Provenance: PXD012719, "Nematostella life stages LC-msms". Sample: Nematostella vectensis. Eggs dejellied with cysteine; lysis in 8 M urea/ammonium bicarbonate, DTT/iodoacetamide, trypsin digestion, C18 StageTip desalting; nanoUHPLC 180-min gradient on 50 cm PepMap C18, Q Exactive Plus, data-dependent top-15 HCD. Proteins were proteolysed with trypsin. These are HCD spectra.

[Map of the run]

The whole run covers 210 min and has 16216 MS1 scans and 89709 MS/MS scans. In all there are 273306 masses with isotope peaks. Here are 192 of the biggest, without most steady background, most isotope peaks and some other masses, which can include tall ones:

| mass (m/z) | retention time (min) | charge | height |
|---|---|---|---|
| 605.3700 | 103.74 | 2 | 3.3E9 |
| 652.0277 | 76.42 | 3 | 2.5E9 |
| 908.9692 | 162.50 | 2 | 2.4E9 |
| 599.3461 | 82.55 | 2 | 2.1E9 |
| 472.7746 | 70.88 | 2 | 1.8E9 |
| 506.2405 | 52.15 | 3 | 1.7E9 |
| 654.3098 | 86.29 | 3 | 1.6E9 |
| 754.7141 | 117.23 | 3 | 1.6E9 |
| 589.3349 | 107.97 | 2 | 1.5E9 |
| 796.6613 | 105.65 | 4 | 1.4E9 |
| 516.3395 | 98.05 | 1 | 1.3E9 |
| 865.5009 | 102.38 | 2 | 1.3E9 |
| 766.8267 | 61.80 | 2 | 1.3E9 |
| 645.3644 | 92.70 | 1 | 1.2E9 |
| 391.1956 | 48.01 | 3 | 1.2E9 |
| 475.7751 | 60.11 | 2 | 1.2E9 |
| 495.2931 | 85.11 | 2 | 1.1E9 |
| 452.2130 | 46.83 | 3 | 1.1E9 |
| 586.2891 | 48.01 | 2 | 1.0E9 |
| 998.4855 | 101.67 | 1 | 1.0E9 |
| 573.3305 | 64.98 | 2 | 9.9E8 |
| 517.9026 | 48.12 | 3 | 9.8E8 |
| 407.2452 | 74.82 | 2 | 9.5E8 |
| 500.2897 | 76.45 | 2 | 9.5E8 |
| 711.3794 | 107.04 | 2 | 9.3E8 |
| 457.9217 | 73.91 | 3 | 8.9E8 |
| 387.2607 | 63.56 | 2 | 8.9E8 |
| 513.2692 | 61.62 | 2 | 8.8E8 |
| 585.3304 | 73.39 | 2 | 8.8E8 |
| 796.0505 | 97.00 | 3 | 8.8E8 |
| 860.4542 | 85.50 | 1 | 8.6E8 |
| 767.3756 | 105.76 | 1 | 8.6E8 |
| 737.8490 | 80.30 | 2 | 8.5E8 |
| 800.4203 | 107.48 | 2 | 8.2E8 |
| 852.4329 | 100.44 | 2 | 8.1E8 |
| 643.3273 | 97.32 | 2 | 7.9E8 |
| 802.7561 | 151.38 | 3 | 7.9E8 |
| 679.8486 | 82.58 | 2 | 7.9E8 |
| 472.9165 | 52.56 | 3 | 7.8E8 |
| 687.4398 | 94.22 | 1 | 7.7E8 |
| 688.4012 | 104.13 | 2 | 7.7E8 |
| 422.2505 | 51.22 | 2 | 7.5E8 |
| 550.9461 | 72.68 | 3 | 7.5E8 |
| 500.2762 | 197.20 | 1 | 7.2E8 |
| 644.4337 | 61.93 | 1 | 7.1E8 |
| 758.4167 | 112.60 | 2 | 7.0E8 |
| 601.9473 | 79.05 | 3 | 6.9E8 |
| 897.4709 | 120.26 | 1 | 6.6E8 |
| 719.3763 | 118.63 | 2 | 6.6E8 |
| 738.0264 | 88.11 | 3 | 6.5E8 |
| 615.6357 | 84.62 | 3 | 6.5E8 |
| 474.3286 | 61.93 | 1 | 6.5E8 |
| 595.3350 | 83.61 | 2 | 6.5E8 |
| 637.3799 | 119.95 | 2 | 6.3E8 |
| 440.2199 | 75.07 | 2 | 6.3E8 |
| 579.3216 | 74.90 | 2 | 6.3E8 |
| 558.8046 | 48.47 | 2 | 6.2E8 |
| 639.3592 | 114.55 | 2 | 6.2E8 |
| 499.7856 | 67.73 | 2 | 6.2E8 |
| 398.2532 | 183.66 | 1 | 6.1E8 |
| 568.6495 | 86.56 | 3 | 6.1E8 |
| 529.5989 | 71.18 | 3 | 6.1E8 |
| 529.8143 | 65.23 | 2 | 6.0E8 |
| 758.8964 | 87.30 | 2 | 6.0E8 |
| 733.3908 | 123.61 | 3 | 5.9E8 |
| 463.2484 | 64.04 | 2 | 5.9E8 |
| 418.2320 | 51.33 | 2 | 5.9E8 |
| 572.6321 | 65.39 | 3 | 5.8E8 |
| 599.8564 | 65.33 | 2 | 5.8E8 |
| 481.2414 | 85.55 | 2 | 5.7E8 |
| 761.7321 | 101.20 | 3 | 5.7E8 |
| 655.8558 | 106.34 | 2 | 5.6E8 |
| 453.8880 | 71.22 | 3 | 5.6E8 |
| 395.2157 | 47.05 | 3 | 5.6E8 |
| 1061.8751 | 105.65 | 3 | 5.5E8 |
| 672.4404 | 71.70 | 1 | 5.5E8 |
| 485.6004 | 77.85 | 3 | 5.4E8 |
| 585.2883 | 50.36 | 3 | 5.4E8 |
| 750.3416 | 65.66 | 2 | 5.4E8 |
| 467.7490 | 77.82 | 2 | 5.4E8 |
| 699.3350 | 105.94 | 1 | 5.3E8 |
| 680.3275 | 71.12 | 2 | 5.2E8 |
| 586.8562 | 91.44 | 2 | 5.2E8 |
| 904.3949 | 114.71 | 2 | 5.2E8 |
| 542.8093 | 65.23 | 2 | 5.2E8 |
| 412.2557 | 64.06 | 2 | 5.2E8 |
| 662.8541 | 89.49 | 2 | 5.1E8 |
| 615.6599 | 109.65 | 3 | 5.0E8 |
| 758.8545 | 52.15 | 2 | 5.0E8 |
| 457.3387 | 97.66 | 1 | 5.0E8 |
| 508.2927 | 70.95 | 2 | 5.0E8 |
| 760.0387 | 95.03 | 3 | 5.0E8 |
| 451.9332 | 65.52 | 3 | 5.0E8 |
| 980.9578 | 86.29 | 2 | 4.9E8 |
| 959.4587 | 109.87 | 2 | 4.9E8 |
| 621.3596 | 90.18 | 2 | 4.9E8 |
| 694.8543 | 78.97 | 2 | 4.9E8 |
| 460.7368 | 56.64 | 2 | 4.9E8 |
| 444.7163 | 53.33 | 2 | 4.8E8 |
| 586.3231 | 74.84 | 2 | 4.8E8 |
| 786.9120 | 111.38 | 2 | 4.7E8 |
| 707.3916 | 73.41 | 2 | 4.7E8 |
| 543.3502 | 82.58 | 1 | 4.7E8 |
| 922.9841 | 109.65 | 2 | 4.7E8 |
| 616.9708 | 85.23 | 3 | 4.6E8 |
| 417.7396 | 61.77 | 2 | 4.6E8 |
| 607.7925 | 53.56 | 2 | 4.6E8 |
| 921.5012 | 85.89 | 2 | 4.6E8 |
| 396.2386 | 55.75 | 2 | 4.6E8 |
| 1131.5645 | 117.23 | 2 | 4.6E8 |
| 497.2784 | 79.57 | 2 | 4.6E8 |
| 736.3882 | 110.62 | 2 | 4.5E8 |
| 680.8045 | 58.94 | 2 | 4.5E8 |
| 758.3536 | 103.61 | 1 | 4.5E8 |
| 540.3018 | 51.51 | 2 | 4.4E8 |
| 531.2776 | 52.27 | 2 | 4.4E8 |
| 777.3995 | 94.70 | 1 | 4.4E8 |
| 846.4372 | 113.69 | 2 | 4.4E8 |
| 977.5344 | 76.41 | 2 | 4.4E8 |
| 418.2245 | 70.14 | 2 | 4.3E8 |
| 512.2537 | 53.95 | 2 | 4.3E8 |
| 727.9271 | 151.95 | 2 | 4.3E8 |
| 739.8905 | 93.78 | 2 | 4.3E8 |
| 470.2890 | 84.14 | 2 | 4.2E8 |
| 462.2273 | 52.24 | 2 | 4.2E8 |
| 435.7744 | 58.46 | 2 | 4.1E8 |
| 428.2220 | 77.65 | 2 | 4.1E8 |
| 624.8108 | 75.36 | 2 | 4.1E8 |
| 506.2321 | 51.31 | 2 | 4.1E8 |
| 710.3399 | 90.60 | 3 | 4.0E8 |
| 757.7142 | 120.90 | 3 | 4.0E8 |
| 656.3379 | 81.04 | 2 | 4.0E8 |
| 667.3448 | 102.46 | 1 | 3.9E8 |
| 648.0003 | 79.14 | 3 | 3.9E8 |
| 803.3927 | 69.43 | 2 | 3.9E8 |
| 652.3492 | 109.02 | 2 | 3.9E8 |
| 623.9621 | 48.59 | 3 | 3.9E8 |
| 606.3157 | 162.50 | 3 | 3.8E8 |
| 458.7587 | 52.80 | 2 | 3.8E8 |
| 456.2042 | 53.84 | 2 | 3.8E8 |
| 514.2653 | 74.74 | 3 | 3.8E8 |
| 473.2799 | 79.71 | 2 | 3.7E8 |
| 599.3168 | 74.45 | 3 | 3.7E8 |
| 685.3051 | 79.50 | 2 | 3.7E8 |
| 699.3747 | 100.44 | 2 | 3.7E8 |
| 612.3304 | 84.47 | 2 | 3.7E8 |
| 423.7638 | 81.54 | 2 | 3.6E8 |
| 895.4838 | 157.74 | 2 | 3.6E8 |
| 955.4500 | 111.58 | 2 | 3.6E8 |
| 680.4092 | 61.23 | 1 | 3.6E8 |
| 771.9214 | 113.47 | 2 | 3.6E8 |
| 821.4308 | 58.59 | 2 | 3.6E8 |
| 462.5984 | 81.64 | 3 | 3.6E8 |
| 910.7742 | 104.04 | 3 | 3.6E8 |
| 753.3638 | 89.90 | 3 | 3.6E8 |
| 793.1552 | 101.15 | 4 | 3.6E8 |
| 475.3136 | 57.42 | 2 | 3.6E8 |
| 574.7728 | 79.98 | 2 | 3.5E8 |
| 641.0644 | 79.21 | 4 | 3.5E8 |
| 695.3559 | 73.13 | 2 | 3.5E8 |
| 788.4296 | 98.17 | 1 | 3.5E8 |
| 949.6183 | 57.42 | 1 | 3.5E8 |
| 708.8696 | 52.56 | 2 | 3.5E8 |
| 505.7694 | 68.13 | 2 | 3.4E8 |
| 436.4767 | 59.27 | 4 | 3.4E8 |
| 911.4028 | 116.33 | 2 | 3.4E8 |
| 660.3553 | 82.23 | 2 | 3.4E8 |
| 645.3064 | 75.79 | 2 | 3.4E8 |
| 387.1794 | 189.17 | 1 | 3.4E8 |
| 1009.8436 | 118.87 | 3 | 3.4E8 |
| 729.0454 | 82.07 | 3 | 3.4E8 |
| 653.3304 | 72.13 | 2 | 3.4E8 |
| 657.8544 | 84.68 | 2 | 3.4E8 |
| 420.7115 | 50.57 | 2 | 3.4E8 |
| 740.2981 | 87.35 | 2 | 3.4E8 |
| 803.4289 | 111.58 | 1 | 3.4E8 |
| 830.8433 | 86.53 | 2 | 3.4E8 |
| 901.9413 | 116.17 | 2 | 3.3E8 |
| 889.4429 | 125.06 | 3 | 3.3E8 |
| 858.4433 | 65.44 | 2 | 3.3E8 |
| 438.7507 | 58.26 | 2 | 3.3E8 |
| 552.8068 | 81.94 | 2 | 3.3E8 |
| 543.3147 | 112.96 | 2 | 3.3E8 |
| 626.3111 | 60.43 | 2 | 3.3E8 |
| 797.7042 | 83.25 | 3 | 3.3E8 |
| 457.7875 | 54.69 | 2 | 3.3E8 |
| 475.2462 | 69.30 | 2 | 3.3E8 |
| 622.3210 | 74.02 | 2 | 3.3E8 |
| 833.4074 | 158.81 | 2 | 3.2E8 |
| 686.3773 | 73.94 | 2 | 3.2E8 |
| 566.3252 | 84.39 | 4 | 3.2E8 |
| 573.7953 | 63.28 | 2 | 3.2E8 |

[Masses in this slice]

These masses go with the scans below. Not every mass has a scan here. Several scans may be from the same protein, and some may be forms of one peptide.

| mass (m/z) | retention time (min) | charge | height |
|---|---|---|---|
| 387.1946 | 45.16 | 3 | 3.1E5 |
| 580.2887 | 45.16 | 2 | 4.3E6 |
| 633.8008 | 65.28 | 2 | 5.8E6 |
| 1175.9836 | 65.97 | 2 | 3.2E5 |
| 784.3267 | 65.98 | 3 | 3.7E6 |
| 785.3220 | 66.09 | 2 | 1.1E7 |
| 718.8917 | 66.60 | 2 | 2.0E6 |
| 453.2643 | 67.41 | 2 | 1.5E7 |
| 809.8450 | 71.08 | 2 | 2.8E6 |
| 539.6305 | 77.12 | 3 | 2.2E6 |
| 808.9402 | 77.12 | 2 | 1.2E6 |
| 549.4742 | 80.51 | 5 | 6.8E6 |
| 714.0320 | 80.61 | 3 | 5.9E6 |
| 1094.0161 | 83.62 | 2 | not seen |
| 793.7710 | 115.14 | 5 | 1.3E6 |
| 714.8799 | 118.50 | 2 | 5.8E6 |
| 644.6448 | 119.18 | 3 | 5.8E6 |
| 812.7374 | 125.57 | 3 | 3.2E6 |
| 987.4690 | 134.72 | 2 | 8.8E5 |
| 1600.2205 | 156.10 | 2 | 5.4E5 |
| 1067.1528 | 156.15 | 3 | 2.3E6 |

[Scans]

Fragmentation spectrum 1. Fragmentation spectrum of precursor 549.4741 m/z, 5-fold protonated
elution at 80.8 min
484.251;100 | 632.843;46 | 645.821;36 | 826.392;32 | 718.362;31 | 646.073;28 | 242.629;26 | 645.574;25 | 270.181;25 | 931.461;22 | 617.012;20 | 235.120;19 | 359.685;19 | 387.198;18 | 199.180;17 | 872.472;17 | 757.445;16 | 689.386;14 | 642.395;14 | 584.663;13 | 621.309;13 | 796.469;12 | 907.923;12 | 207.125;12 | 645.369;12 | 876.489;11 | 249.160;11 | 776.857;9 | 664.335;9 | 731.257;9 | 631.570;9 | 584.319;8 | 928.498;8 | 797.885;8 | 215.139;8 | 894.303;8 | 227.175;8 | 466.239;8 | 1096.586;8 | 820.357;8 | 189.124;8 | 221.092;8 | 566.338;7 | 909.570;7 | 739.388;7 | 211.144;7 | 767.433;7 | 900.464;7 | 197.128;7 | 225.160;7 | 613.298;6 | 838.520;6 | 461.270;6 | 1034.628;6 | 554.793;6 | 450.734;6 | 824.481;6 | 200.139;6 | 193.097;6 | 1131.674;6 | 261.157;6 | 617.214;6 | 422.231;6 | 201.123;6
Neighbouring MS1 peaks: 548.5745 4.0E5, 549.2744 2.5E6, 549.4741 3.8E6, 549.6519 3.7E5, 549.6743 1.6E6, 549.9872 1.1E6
Labelled peaks: 484.251 -> y4, 718.362 -> y6, 242.629 -> y4 2+, 617.012 -> y16 3+, 359.685 -> y6 2+, 387.198 -> y3, 584.663 -> y15 3+, 621.309 -> y5, 907.923 -> b15 2+, 876.489 -> y15 2+, 928.498 -> y8, 466.239 -> y4-H2O, 221.092 -> b2, 193.097 -> a2
Sequences that fit: {"YGC[Carbamidomethyl]FHDNPPFNRPLVPLPHPPDR with an M+1 precursor": 0.90}
Protein: Pancreatic Triacylglyceride Lipase-like protein 2 (pancreatic lipase 2, A0A1T4JH26)

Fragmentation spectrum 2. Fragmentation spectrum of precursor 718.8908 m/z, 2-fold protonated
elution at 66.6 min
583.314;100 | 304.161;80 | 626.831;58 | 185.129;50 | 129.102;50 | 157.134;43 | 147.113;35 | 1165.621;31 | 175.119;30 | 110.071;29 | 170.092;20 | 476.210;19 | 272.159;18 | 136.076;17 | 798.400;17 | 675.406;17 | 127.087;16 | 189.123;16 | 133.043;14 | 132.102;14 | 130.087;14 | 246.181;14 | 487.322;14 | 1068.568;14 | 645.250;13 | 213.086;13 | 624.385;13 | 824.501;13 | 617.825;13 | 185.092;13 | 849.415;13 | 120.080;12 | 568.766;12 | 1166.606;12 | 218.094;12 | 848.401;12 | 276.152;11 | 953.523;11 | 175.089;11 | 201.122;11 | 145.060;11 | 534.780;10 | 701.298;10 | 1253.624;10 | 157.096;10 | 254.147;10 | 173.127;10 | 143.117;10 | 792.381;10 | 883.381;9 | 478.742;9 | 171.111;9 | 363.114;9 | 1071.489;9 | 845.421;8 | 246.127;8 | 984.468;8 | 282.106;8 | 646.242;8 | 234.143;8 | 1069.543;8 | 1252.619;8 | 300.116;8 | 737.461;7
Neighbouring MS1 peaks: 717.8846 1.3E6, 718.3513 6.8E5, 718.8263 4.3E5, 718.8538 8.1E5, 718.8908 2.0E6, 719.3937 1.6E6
Labelled peaks: 583.314 -> y10 2+, 626.831 -> y11 2+, 185.129 -> b2, 129.102 -> y1-H2O, 157.134 -> a2, 147.113 -> y1, 1165.621 -> y10, 110.071 -> imm H, 272.159 -> b3, 130.087 -> y1-NH3, 246.181 -> y2, 487.322 -> y4, 1068.568 -> y9, 213.086 -> internal-PD, 624.385 -> y5, 824.501 -> y7, 617.825 -> y11-H2O 2+, 185.092 -> internal-SP, 201.122 -> internal-LS, 534.780 -> y9 2+, 157.096 -> internal-SP-CO, 254.147 -> b3-H2O, 173.127 -> internal-LS-CO, 282.106 -> internal-SPD-H2O, 300.116 -> internal-SPD, 737.461 -> y6
Sequences that fit: {"ALSPDESLHIQVK": 0.99}
Protein: C2 domain-containing protein (NEMVEDRAFT_v1g212291, A7SHB9)

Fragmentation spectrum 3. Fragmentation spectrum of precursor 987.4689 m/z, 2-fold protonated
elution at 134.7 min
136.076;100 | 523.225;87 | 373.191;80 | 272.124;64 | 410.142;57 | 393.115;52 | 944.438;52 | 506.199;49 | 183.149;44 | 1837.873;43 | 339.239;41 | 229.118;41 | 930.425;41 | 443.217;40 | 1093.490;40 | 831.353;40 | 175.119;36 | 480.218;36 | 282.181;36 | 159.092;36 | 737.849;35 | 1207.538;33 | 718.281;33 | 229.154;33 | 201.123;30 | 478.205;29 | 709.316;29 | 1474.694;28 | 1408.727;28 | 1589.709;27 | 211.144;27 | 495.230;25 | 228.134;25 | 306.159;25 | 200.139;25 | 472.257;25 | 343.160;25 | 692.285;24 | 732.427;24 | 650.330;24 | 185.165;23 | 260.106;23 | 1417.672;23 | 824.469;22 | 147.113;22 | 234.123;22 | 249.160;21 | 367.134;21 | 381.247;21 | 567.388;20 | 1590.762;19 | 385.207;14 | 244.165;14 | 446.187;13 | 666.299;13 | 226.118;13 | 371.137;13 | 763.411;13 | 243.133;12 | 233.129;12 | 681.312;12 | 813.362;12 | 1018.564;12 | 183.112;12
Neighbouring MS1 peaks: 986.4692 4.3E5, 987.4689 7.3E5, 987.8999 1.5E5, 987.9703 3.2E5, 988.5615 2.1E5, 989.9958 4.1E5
Labelled peaks: 136.076 -> imm Y, 373.191 -> internal-VIC[Carbamidomethyl], 272.124 -> b2, 930.425 -> y7, 443.217 -> y3, 1093.490 -> y8, 831.353 -> y6, 175.119 -> y1, 737.849 -> y12 2+, 1207.538 -> y9, 718.281 -> y5, 1474.694 -> y12, 1589.709 -> y13, 306.159 -> y2, 1417.672 -> y11, 385.207 -> b3
Sequences that fit: {"[Carbamyl]-DLLDGPINYVIC[Carbamidomethyl]DHMR": 0.65, "another sequence or form": 0.35}
Protein: Pancreatic Triacylglyceride Lipase-like protein 2 (pancreatic lipase 2, A0A1T4JH26), if the peptide is right

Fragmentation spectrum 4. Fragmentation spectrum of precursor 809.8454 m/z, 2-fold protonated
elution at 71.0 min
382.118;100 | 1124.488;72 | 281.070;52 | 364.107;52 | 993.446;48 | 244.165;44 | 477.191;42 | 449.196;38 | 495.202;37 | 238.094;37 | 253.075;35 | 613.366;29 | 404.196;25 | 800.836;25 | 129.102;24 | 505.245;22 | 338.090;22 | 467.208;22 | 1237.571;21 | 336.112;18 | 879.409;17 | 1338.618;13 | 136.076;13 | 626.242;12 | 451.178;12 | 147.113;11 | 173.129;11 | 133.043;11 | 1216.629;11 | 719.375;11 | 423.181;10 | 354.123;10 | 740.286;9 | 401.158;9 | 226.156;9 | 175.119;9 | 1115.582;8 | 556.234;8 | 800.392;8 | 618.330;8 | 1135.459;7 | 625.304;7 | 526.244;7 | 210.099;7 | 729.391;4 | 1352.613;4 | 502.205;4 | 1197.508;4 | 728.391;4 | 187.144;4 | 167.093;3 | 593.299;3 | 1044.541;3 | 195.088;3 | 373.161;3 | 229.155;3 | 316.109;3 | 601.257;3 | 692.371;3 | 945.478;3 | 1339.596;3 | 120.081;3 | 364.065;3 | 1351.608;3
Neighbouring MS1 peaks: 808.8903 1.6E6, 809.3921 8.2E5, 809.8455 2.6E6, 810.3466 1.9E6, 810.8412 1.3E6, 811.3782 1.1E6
Labelled peaks: 382.118 -> b3, 1124.488 -> y9, 281.070 -> b2, 364.107 -> b3-H2O, 993.446 -> y8, 244.165 -> y2, 477.191 -> b4-H2O, 495.202 -> b4, 253.075 -> a2, 404.196 -> y3, 800.836 -> parent-H2O 2+, 129.102 -> y1-H2O, 505.245 -> y4, 467.208 -> a4, 1237.571 -> y10, 879.409 -> y7, 1338.618 -> y11, 626.242 -> b5, 147.113 -> y1, 133.043 -> imm C(cam), 719.375 -> y6, 354.123 -> a3, 740.286 -> b6, 226.156 -> y2-H2O, 618.330 -> y5
Sequences that fit: {"C[Pyro-carbamidomethyl]HTIMNC[Carbamidomethyl]TLTC[Carbamidomethyl]PK": 0.75, "another sequence or form": 0.25}
Protein: Succinate dehydrogenase [ubiquinone] iron-sulfur subunit, mitochondrial (NEMVEDRAFT_v1g181975, A7RU24), if the peptide is right

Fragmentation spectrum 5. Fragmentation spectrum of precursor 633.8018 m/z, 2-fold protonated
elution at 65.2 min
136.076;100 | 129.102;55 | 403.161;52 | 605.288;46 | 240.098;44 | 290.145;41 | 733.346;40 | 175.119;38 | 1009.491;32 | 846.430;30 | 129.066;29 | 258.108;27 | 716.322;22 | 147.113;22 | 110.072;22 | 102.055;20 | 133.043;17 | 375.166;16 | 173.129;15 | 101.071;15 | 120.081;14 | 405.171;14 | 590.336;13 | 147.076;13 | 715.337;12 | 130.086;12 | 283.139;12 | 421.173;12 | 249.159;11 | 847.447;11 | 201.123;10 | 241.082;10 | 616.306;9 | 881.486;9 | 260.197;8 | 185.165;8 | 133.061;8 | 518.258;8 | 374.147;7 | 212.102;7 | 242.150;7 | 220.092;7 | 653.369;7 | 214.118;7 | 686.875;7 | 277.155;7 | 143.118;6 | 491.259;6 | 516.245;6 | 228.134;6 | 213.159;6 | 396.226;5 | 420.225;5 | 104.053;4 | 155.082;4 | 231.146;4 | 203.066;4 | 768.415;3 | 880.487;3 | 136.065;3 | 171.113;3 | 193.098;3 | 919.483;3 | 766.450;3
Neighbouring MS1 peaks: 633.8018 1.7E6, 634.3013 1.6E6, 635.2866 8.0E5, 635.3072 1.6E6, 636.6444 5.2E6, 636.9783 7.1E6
Labelled peaks: 136.076 -> imm Y, 403.161 -> b3-H2O, 605.288 -> y5, 240.098 -> b2-H2O, 290.145 -> y2, 733.346 -> y6, 175.119 -> y1, 1009.491 -> y8, 846.430 -> y7, 258.108 -> b2, 716.322 -> y6-NH3, 102.055 -> a1, 173.129 -> internal-SI-CO, 101.071 -> imm Q, 405.171 -> y3, 715.337 -> y6-H2O, 421.173 -> b3, 249.159 -> internal-YL-CO, 201.123 -> internal-SI, 241.082 -> b2-NH3, 518.258 -> y4, 242.150 -> internal-LQ, 277.155 -> internal-YL, 516.245 -> b4-H2O
Sequences that fit: {"EQYLQSIDDR": 0.99}
Protein: Succinate dehydrogenase [ubiquinone] iron-sulfur subunit, mitochondrial (NEMVEDRAFT_v1g181975, A7RU24)

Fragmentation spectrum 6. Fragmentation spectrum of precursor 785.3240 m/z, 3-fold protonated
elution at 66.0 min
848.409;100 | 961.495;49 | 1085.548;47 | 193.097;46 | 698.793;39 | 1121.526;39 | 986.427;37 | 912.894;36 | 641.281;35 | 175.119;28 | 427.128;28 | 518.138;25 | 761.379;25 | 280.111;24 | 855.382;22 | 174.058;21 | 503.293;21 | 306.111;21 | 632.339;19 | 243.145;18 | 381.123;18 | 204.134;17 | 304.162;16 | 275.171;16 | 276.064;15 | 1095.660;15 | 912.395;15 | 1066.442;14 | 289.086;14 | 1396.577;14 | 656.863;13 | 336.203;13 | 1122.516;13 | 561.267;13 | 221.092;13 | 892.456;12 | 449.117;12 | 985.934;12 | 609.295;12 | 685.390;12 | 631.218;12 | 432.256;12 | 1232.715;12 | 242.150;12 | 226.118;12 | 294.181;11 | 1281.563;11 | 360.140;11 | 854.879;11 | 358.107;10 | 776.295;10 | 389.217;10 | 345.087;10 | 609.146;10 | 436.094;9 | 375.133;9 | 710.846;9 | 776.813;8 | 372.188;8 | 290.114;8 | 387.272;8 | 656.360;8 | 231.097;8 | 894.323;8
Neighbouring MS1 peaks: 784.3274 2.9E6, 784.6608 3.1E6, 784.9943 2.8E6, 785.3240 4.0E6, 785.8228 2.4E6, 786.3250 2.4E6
Labelled peaks: 193.097 -> a2, 986.427 -> y17 2+, 912.894 -> y16 2+, 855.382 -> y15 2+, 381.123 -> b3, 204.134 -> y2, 275.171 -> y3, 1066.442 -> y18 2+, 221.092 -> b2, 892.456 -> y9, 609.295 -> y6, 389.217 -> y4, 710.846 -> y13 2+, 372.188 -> y4-NH3
Sequences that fit: {"GYC[Carbamidomethyl]FDC[Carbamidomethyl]EN[Deamidated]RPC[Carbamidomethyl]PSVGYNAGK with an M+2 precursor": 0.90}
Protein: Pancreatic Triacylglyceride Lipase-like protein 2 (pancreatic lipase 2, A0A1T4JH26)

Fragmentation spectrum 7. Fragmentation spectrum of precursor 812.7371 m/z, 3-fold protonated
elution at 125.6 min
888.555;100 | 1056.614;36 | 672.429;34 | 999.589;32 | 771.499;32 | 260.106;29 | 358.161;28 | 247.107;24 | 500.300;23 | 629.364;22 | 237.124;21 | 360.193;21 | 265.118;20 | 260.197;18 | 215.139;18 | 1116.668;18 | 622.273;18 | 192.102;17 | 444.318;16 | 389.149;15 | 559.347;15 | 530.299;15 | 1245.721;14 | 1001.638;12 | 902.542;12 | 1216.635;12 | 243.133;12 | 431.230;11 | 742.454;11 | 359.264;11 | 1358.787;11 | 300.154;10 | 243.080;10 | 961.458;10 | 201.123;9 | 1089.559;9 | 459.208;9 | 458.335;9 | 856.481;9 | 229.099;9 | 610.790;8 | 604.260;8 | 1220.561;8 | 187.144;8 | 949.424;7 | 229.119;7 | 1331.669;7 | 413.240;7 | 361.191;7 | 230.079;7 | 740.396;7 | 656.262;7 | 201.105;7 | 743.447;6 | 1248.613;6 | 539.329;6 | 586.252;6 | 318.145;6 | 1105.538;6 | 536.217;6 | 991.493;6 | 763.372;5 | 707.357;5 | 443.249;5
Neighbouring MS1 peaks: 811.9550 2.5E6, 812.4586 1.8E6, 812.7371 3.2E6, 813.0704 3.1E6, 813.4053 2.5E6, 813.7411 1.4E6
Labelled peaks: 1056.614 -> y10, 672.429 -> y6, 999.589 -> y9, 771.499 -> y7, 260.106 -> b2, 500.300 -> y9 2+, 260.197 -> y2, 444.318 -> y4, 389.149 -> b3, 559.347 -> y5, 902.542 -> y8, 1216.635 -> y11, 300.154 -> internal-LDA, 243.080 -> b2-NH3, 610.790 -> b10 2+, 1220.561 -> b10, 187.144 -> y3 2+, 1331.669 -> y12, 413.240 -> internal-LDAL, 1105.538 -> b9, 536.217 -> b4, 991.493 -> b8
Sequences that fit: {"MQEFKVDLNDC[Carbamidomethyl]GPMVLDALIK": 0.99}
Protein: Succinate dehydrogenase [ubiquinone] iron-sulfur subunit, mitochondrial (NEMVEDRAFT_v1g181975, A7RU24)
Probably co-isolated: YTLEDIPYGLVVIK, 2+, precursor 811.96. Ions: 265.118 -> b2, 359.264 -> y3, 458.335 -> y4, 622.273 -> b5, 888.555 -> y8, 1001.638 -> y9, 1116.668 -> y10, 1358.787 -> y12

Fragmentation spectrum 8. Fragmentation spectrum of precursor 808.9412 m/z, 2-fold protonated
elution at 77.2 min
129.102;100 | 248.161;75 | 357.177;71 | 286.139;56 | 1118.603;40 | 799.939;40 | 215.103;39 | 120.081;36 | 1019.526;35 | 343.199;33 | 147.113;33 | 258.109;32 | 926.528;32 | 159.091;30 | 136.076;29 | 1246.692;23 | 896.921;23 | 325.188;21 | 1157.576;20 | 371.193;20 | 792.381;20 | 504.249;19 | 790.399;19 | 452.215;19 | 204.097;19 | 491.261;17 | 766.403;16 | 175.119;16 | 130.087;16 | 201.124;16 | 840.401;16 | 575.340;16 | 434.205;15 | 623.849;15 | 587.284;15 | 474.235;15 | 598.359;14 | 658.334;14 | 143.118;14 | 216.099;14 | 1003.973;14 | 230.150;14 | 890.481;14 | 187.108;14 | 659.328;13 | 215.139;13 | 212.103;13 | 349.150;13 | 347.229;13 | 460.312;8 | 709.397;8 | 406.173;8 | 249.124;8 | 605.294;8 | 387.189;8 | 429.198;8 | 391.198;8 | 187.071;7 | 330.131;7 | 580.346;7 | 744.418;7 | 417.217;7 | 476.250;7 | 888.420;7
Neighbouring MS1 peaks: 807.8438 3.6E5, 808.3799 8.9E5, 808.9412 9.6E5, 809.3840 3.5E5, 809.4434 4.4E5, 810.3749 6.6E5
Labelled peaks: 129.102 -> y1-H2O, 248.161 -> y2, 1118.603 -> y10, 799.939 -> parent-H2O 2+, 1019.526 -> y9, 343.199 -> a4, 147.113 -> y1, 258.109 -> b3, 1246.692 -> y11, 1157.576 -> b11, 371.193 -> b4, 130.087 -> y1-NH3, 575.340 -> y5, 623.849 -> y11 2+, 598.359 -> b6, 230.150 -> y2-H2O, 890.481 -> y8, 347.229 -> y3, 460.312 -> y4, 330.131 -> internal-VDD, 580.346 -> b6-H2O, 744.418 -> y14 2+
Sequences that fit: {"EAGIKVETVDDLVTK": 0.99}
Protein: a variant or close relative of Electron transfer flavoprotein subunit beta (NEMVEDRAFT_v1g192806, A7SRQ1)

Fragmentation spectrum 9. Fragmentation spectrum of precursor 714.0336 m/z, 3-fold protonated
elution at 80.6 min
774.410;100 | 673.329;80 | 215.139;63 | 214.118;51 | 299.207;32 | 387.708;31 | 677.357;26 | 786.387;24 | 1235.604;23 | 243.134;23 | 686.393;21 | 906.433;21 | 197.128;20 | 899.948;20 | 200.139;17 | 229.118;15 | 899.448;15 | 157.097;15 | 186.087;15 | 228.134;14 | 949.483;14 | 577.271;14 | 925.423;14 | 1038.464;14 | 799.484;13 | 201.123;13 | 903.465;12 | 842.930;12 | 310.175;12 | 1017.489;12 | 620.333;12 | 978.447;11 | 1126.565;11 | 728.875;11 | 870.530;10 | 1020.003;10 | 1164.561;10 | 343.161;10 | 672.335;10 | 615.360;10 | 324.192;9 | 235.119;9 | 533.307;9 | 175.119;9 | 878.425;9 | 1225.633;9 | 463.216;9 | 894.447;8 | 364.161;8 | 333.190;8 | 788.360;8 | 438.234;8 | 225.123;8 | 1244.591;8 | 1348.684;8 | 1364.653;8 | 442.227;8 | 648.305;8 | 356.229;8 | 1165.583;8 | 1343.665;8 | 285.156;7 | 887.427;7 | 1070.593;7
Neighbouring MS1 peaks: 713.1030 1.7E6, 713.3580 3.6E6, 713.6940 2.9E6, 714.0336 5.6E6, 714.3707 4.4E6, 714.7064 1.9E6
Labelled peaks: 774.410 -> b14-NH3 2+, 673.329 -> y5, 215.139 -> a2, 214.118 -> internal-VN, 786.387 -> y13 2+, 243.134 -> b2, 899.948 -> y15 2+, 200.139 -> internal-NI-CO, 229.118 -> internal-ID, 228.134 -> internal-NI, 949.483 -> y16 2+, 201.123 -> internal-ID-CO, 842.930 -> y14 2+, 310.175 -> y2, 728.875 -> y12 2+, 343.161 -> internal-NID, 672.335 -> y11 2+, 324.192 -> b3-H2O, 235.119 -> internal-PH, 364.161 -> internal-PHE, 788.360 -> y6, 438.234 -> b4-H2O, 225.123 -> b2-H2O, 1244.591 -> y10, 442.227 -> internal-VNID, 1343.665 -> y11, 887.427 -> y7
Sequences that fit: {"EIVNIDIVNDKVDPHEYK": 0.99}
Protein: Phosphatidylinositol transfer protein N-terminal domain-containing protein (NEMVEDRAFT_v1g183595, A7RZ09)

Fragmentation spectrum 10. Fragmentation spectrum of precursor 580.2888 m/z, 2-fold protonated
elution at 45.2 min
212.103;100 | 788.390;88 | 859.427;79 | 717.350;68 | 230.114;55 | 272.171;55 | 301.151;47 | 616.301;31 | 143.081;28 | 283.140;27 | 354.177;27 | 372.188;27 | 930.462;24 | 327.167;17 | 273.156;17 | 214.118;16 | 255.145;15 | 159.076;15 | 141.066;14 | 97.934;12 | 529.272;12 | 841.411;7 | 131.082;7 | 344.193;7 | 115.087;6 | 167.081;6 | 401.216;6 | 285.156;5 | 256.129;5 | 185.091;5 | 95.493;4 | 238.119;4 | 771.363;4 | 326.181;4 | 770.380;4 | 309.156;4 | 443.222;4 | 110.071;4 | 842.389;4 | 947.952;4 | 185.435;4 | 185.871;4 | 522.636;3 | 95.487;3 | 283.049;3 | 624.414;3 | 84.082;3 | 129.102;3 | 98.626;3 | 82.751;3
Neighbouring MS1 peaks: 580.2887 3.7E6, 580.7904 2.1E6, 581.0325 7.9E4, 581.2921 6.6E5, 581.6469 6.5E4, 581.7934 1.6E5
Labelled peaks: 212.103 -> b3-H2O, 788.390 -> y7, 859.427 -> y8, 717.350 -> y6, 230.114 -> b3, 272.171 -> y2, 301.151 -> b4, 616.301 -> y5, 143.081 -> internal-AA, 283.140 -> b4-H2O, 354.177 -> b5-H2O, 372.188 -> b5, 930.462 -> y9, 273.156 -> a4, 214.118 -> internal-AAA, 255.145 -> y2-NH3, 159.076 -> b2, 141.066 -> b2-H2O, 529.272 -> y4, 841.411 -> y8-H2O, 131.082 -> a2, 344.193 -> a5, 115.087 -> internal-AA-CO, 401.216 -> y3, 285.156 -> internal-AAAA, 771.363 -> y7-NH3, 770.380 -> y7-H2O, 443.222 -> b6
Sequences that fit: {"ASAAAATSQEPR": 0.99}
Protein: Succinate dehydrogenase [ubiquinone] iron-sulfur subunit, mitochondrial (NEMVEDRAFT_v1g181975, A7RU24)

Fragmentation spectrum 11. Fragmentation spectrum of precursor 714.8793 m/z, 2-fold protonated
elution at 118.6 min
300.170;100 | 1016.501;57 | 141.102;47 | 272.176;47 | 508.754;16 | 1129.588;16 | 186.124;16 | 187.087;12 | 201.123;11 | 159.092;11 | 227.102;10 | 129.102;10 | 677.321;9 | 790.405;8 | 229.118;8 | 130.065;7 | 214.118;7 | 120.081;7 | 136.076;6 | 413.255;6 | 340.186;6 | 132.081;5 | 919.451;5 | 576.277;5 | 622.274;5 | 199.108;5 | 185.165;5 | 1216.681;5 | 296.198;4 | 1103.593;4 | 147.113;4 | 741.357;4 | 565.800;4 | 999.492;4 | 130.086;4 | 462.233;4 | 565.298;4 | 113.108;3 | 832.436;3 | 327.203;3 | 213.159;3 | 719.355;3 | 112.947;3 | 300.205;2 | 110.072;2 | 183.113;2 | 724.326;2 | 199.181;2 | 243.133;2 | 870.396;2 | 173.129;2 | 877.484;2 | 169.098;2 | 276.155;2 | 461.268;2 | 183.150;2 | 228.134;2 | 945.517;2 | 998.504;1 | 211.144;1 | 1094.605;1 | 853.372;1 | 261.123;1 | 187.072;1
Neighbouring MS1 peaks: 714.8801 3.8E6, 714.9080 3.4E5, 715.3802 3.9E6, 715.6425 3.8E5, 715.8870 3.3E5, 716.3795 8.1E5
Labelled peaks: 300.170 -> b2, 1016.501 -> y8, 272.176 -> a2, 508.754 -> y8 2+, 1129.588 -> y9, 159.092 -> imm W, 227.102 -> internal-PE, 129.102 -> y1-H2O, 677.321 -> y5, 790.405 -> y6, 413.255 -> b3, 340.186 -> internal-LPE, 919.451 -> y7, 576.277 -> y4, 199.108 -> internal-PE-CO, 147.113 -> y1, 741.357 -> internal-PEITNW, 565.800 -> y9 2+ M+1, 130.086 -> y1-NH3, 462.233 -> y3, 565.298 -> y9 2+, 243.133 -> internal-EI, 276.155 -> y2, 183.150 -> internal-LP-CO, 998.504 -> y8-H2O, 211.144 -> internal-LP
Sequences that fit: {"IWLPEITNWEK": 0.99}
Protein: Uncharacterized protein (NEMVEDRAFT_v1g243542, A7S8D5)

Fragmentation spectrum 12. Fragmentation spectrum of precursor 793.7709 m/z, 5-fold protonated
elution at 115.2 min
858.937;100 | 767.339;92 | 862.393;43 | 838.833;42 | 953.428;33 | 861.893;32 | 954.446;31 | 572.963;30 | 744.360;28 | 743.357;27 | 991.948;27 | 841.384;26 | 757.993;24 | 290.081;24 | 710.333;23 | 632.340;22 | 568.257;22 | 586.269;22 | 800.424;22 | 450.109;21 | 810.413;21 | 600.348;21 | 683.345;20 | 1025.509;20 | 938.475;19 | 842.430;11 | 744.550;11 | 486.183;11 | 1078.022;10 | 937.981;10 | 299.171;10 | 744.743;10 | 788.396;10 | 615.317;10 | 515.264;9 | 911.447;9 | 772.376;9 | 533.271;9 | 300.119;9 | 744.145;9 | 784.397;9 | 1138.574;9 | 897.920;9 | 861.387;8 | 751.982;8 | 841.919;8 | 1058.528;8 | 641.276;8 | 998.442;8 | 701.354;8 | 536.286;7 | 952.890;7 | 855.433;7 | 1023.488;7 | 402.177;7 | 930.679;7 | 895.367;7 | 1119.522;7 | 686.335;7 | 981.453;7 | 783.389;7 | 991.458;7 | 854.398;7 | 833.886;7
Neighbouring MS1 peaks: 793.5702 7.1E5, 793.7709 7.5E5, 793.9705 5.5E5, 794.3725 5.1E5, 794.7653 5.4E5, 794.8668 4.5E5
Labelled peaks: 858.937 -> y16 2+, 572.963 -> y16 3+, 810.413 -> y15 2+, 600.348 -> y6, 1025.509 -> y9, 938.475 -> y18 2+ M+1, 486.183 -> internal-PSDAD, 937.981 -> y18 2+, 300.119 -> internal-DPS, 701.354 -> y13-H2O 2+, 952.890 -> b17 2+, 895.367 -> b16 2+, 991.458 -> parent 4+
Sequences that fit: {"LDPSDADFVDVMHTDMDLAGTPTVSGHIDFYPNGGKK with an M+2 precursor": 0.60, "another sequence or form": 0.40}
Protein: Pancreatic Triacylglyceride Lipase-like protein 2 (pancreatic lipase 2, A0A1T4JH26), if the peptide is right

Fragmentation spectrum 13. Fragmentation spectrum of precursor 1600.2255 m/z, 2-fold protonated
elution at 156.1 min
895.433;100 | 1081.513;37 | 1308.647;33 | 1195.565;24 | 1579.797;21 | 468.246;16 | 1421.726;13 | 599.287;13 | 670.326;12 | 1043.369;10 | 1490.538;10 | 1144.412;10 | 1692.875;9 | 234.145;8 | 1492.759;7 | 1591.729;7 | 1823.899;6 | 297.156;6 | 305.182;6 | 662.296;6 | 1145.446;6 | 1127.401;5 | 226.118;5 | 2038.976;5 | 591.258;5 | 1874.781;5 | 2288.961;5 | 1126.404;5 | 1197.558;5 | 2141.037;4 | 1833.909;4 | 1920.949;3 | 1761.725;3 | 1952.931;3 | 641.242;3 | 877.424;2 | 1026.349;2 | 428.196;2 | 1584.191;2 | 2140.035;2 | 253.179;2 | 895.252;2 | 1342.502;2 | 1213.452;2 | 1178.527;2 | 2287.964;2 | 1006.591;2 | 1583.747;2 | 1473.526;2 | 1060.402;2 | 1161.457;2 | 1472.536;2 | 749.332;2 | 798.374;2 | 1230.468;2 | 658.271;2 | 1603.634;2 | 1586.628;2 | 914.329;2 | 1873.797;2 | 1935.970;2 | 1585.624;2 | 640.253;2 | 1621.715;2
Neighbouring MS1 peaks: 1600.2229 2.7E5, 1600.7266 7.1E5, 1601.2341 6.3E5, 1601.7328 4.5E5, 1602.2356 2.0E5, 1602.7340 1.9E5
Labelled peaks: 895.433 -> y8, 1081.513 -> y9, 1308.647 -> y11, 1195.565 -> y10, 1579.797 -> y14, 468.246 -> y4, 1421.726 -> y12, 599.287 -> y5, 670.326 -> y6, 1043.369 -> b9-NH3, 1490.538 -> b13-NH3, 1144.412 -> b10-NH3, 1692.875 -> y15, 234.145 -> y2, 1492.759 -> y13, 1591.729 -> parent-NH3 2+, 1823.899 -> y16, 297.156 -> internal-PQA, 305.182 -> y3, 662.296 -> internal-PQAMYA, 226.118 -> internal-PQ, 591.258 -> internal-PQAMY, 1874.781 -> b17-NH3, 2141.037 -> y19 M+1, 1761.725 -> b16-NH3, 641.242 -> b6-NH3, 877.424 -> y8-H2O, 428.196 -> internal-PQAM, 2140.035 -> y19, 1178.527 -> y10-NH3, 1060.402 -> b9, 1161.457 -> b10, 798.374 -> y7, 1230.468 -> b11-H2O, 658.271 -> b6, 1603.634 -> b14-NH3, 914.329 -> b8-H2O, 1873.797 -> b17-H2O, 640.253 -> b6-H2O
Sequences that fit: {"QAIDDDC[Carbamidomethyl]NQTSQMLSAILNWPQAMYASK": 0.99}
Protein: Electron transfer flavoprotein subunit beta (NEMVEDRAFT_v1g192806, A7SRQ1)

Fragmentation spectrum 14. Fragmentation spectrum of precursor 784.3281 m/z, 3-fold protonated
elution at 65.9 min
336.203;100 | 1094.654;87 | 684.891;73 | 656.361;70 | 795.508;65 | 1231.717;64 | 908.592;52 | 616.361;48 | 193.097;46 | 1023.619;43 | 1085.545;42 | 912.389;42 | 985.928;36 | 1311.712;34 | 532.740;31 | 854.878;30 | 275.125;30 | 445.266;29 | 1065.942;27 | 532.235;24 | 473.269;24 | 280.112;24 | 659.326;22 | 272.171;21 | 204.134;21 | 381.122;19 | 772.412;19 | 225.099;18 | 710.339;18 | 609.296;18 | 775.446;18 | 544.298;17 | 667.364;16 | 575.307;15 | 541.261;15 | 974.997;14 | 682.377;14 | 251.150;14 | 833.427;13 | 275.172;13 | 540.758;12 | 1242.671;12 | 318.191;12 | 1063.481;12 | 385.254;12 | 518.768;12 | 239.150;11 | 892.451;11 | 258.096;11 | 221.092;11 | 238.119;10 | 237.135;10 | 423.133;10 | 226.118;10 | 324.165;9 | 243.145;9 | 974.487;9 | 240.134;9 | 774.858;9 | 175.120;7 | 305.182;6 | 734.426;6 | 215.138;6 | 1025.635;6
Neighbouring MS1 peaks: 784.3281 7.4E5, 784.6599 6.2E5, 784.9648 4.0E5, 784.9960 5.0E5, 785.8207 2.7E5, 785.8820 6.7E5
Labelled peaks: 193.097 -> a2, 912.389 -> y16 2+, 985.928 -> y17 2+, 854.878 -> y15 2+, 1065.942 -> y18 2+, 204.134 -> y2, 381.122 -> b3, 710.339 -> y13 2+, 609.296 -> y6, 275.172 -> y3, 892.451 -> y9, 221.092 -> b2, 774.858 -> y14 2+
Sequences that fit: {"GYC[Carbamidomethyl]FDC[Carbamidomethyl]ENRPC[Carbamidomethyl]PSVGYNAGK": 0.99}
Protein: Pancreatic Triacylglyceride Lipase-like protein 2 (pancreatic lipase 2, A0A1T4JH26)

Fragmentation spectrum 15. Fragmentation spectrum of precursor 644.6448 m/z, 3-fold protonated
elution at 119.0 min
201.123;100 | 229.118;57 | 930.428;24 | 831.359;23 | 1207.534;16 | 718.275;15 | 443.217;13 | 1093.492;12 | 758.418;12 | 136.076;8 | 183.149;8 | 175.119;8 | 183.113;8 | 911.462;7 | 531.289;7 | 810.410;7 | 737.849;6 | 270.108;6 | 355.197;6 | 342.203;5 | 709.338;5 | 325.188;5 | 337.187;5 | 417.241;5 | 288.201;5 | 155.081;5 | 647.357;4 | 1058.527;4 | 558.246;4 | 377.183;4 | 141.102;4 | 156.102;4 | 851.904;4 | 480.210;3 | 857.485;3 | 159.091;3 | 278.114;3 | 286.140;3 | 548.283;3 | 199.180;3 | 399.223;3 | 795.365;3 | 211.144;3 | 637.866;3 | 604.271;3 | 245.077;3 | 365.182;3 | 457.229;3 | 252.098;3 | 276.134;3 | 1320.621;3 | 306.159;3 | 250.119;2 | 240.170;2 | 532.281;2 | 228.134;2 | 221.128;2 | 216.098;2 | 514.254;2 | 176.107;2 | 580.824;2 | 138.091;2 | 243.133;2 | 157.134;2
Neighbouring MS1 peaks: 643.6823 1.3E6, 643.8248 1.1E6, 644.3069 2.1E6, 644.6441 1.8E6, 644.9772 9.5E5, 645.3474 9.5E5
Labelled peaks: 201.123 -> a2, 229.118 -> b2, 930.428 -> y7, 831.359 -> y6, 1207.534 -> y9, 718.275 -> y5, 443.217 -> y3, 1093.492 -> y8, 136.076 -> imm Y, 183.149 -> internal-PI-CO, 175.119 -> y1, 737.849 -> y12 2+, 270.108 -> internal-DGP, 342.203 -> b3, 709.338 -> y11 2+, 325.188 -> internal-PIN, 155.081 -> internal-GP, 558.246 -> y4, 377.183 -> internal-NYV, 851.904 -> y14 2+, 278.114 -> internal-NY, 286.140 -> internal-LDG, 399.223 -> internal-LLDG, 795.365 -> y13 2+, 211.144 -> internal-PI, 604.271 -> y9 2+, 457.229 -> b4, 1320.621 -> y10, 306.159 -> y2, 250.119 -> internal-NY-CO, 228.134 -> internal-IN, 514.254 -> b5
Sequences that fit: {"DLLDGPINYVIC[Carbamidomethyl]DHMR with an M+1 precursor": 0.99}
Protein: Pancreatic Triacylglyceride Lipase-like protein 2 (pancreatic lipase 2, A0A1T4JH26)

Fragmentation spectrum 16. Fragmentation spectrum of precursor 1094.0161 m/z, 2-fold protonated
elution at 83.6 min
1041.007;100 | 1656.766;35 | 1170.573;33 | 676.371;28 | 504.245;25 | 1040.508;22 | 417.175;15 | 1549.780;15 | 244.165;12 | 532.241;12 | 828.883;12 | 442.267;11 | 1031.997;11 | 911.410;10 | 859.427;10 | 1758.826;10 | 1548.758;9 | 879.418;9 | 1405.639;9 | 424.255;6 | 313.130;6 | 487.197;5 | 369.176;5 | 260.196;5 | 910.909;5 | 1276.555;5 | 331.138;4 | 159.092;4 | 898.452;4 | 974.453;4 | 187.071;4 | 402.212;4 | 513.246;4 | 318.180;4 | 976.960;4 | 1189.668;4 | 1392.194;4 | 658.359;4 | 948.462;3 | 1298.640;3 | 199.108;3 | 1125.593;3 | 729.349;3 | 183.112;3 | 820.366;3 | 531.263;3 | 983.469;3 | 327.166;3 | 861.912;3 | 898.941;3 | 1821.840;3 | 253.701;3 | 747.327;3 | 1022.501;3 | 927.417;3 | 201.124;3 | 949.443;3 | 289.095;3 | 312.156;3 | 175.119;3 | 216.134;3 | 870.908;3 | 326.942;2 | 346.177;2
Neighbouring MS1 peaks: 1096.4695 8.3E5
Labelled peaks: 1656.766 -> y15, 1170.573 -> y11, 244.165 -> y2, 828.883 -> y15 2+, 442.267 -> y4, 859.427 -> y8, 879.418 -> y16 2+, 424.255 -> y4-H2O, 313.130 -> b3-H2O, 487.197 -> internal-PTC[Carbamidomethyl]Q, 331.138 -> b3, 159.092 -> imm W, 974.453 -> y9, 513.246 -> b5-H2O, 948.462 -> y18-H2O 2+, 1298.640 -> y12, 729.349 -> b7, 820.366 -> y15-NH3 2+, 531.263 -> b5, 312.156 -> internal-PVD, 870.908 -> y16-NH3 2+
Sequences that fit: {"WSGVTPTC[Carbamidomethyl]QPVDC[Carbamidomethyl]GSLPTPK": 0.99}
Protein: Sushi domain-containing protein (NEMVEDRAFT_v1g98279, A7RZ29)

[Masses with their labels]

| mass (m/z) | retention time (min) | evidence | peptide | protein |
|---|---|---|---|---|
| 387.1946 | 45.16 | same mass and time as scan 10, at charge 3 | ASAAAATSQEPR | Succinate dehydrogenase [ubiquinone] iron-sulfur subunit, mitochondrial (A7RU24) |
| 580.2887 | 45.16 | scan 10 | ASAAAATSQEPR | Succinate dehydrogenase [ubiquinone] iron-sulfur subunit, mitochondrial (A7RU24) |
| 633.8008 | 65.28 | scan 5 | EQYLQSIDDR | Succinate dehydrogenase [ubiquinone] iron-sulfur subunit, mitochondrial (A7RU24) |
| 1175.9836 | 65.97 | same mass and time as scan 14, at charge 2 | GYC[Carbamidomethyl]FDC[Carbamidomethyl]ENRPC[Carbamidomethyl]PSVGYNAGK | pancreatic lipase 2 |
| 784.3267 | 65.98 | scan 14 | GYC[Carbamidomethyl]FDC[Carbamidomethyl]ENRPC[Carbamidomethyl]PSVGYNAGK | pancreatic lipase 2 |
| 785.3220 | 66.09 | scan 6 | GYC[Carbamidomethyl]FDC[Carbamidomethyl]EN[Deamidated]RPC[Carbamidomethyl]PSVGYNAGK with an M+2 precursor | pancreatic lipase 2 |
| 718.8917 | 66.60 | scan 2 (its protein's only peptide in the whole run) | ALSPDESLHIQVK | C2 domain-containing protein (A7SHB9) (rests on one peptide) |
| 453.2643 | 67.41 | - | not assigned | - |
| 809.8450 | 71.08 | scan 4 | C[Pyro-carbamidomethyl]HTIMNC[Carbamidomethyl]TLTC[Carbamidomethyl]PK (uncertain) | Succinate dehydrogenase [ubiquinone] iron-sulfur subunit, mitochondrial (A7RU24), if the peptide is right |
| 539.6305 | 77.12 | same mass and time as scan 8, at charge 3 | EAGIKVETVDDLVTK | a variant or close relative of Electron transfer flavoprotein subunit beta (A7SRQ1) |
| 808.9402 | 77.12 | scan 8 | EAGIKVETVDDLVTK | a variant or close relative of Electron transfer flavoprotein subunit beta (A7SRQ1) |
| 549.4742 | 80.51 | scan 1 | YGC[Carbamidomethyl]FHDNPPFNRPLVPLPHPPDR with an M+1 precursor | pancreatic lipase 2 |
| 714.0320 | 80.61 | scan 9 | EIVNIDIVNDKVDPHEYK | Phosphatidylinositol transfer protein N-terminal domain-containing protein (A7RZ09) |
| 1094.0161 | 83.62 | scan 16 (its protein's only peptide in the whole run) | WSGVTPTC[Carbamidomethyl]QPVDC[Carbamidomethyl]GSLPTPK | Sushi domain-containing protein (A7RZ29) (rests on one peptide) |
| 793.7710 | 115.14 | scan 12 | LDPSDADFVDVMHTDMDLAGTPTVSGHIDFYPNGGKK with an M+2 precursor (uncertain) | pancreatic lipase 2, if the peptide is right |
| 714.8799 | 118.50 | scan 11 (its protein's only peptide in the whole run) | IWLPEITNWEK | Uncharacterized protein (A7S8D5) (rests on one peptide) |
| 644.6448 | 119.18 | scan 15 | DLLDGPINYVIC[Carbamidomethyl]DHMR with an M+1 precursor | pancreatic lipase 2 |
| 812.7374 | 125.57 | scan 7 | MQEFKVDLNDC[Carbamidomethyl]GPMVLDALIK | Succinate dehydrogenase [ubiquinone] iron-sulfur subunit, mitochondrial (A7RU24) |
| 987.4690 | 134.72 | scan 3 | [Carbamyl]-DLLDGPINYVIC[Carbamidomethyl]DHMR (uncertain) | pancreatic lipase 2, if the peptide is right |
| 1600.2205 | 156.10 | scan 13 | QAIDDDC[Carbamidomethyl]NQTSQMLSAILNWPQAMYASK | Electron transfer flavoprotein subunit beta (A7SRQ1) |
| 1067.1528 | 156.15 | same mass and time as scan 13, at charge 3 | QAIDDDC[Carbamidomethyl]NQTSQMLSAILNWPQAMYASK | Electron transfer flavoprotein subunit beta (A7SRQ1) |

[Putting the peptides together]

- Scans 1, 6, 14 and 15: 3 peptides of Pancreatic Triacylglyceride Lipase-like protein 2 (pancreatic lipase 2, A0A1T4JH26). These scans cover residues 13-35, 239-254 and 283-302 of its 396 residues. Scans 3 and 12 may belong here too.
- Scans 5, 7 and 10: 3 peptides of Succinate dehydrogenase [ubiquinone] iron-sulfur subunit, mitochondrial (NEMVEDRAFT_v1g181975, A7RU24). These scans cover residues 29-40, 60-80 and 169-178 of its 284 residues. Scan 4 may belong here too.
- Scans 8 and 13: 2 peptides of Electron transfer flavoprotein subunit beta (NEMVEDRAFT_v1g192806, A7SRQ1) or of its close relatives.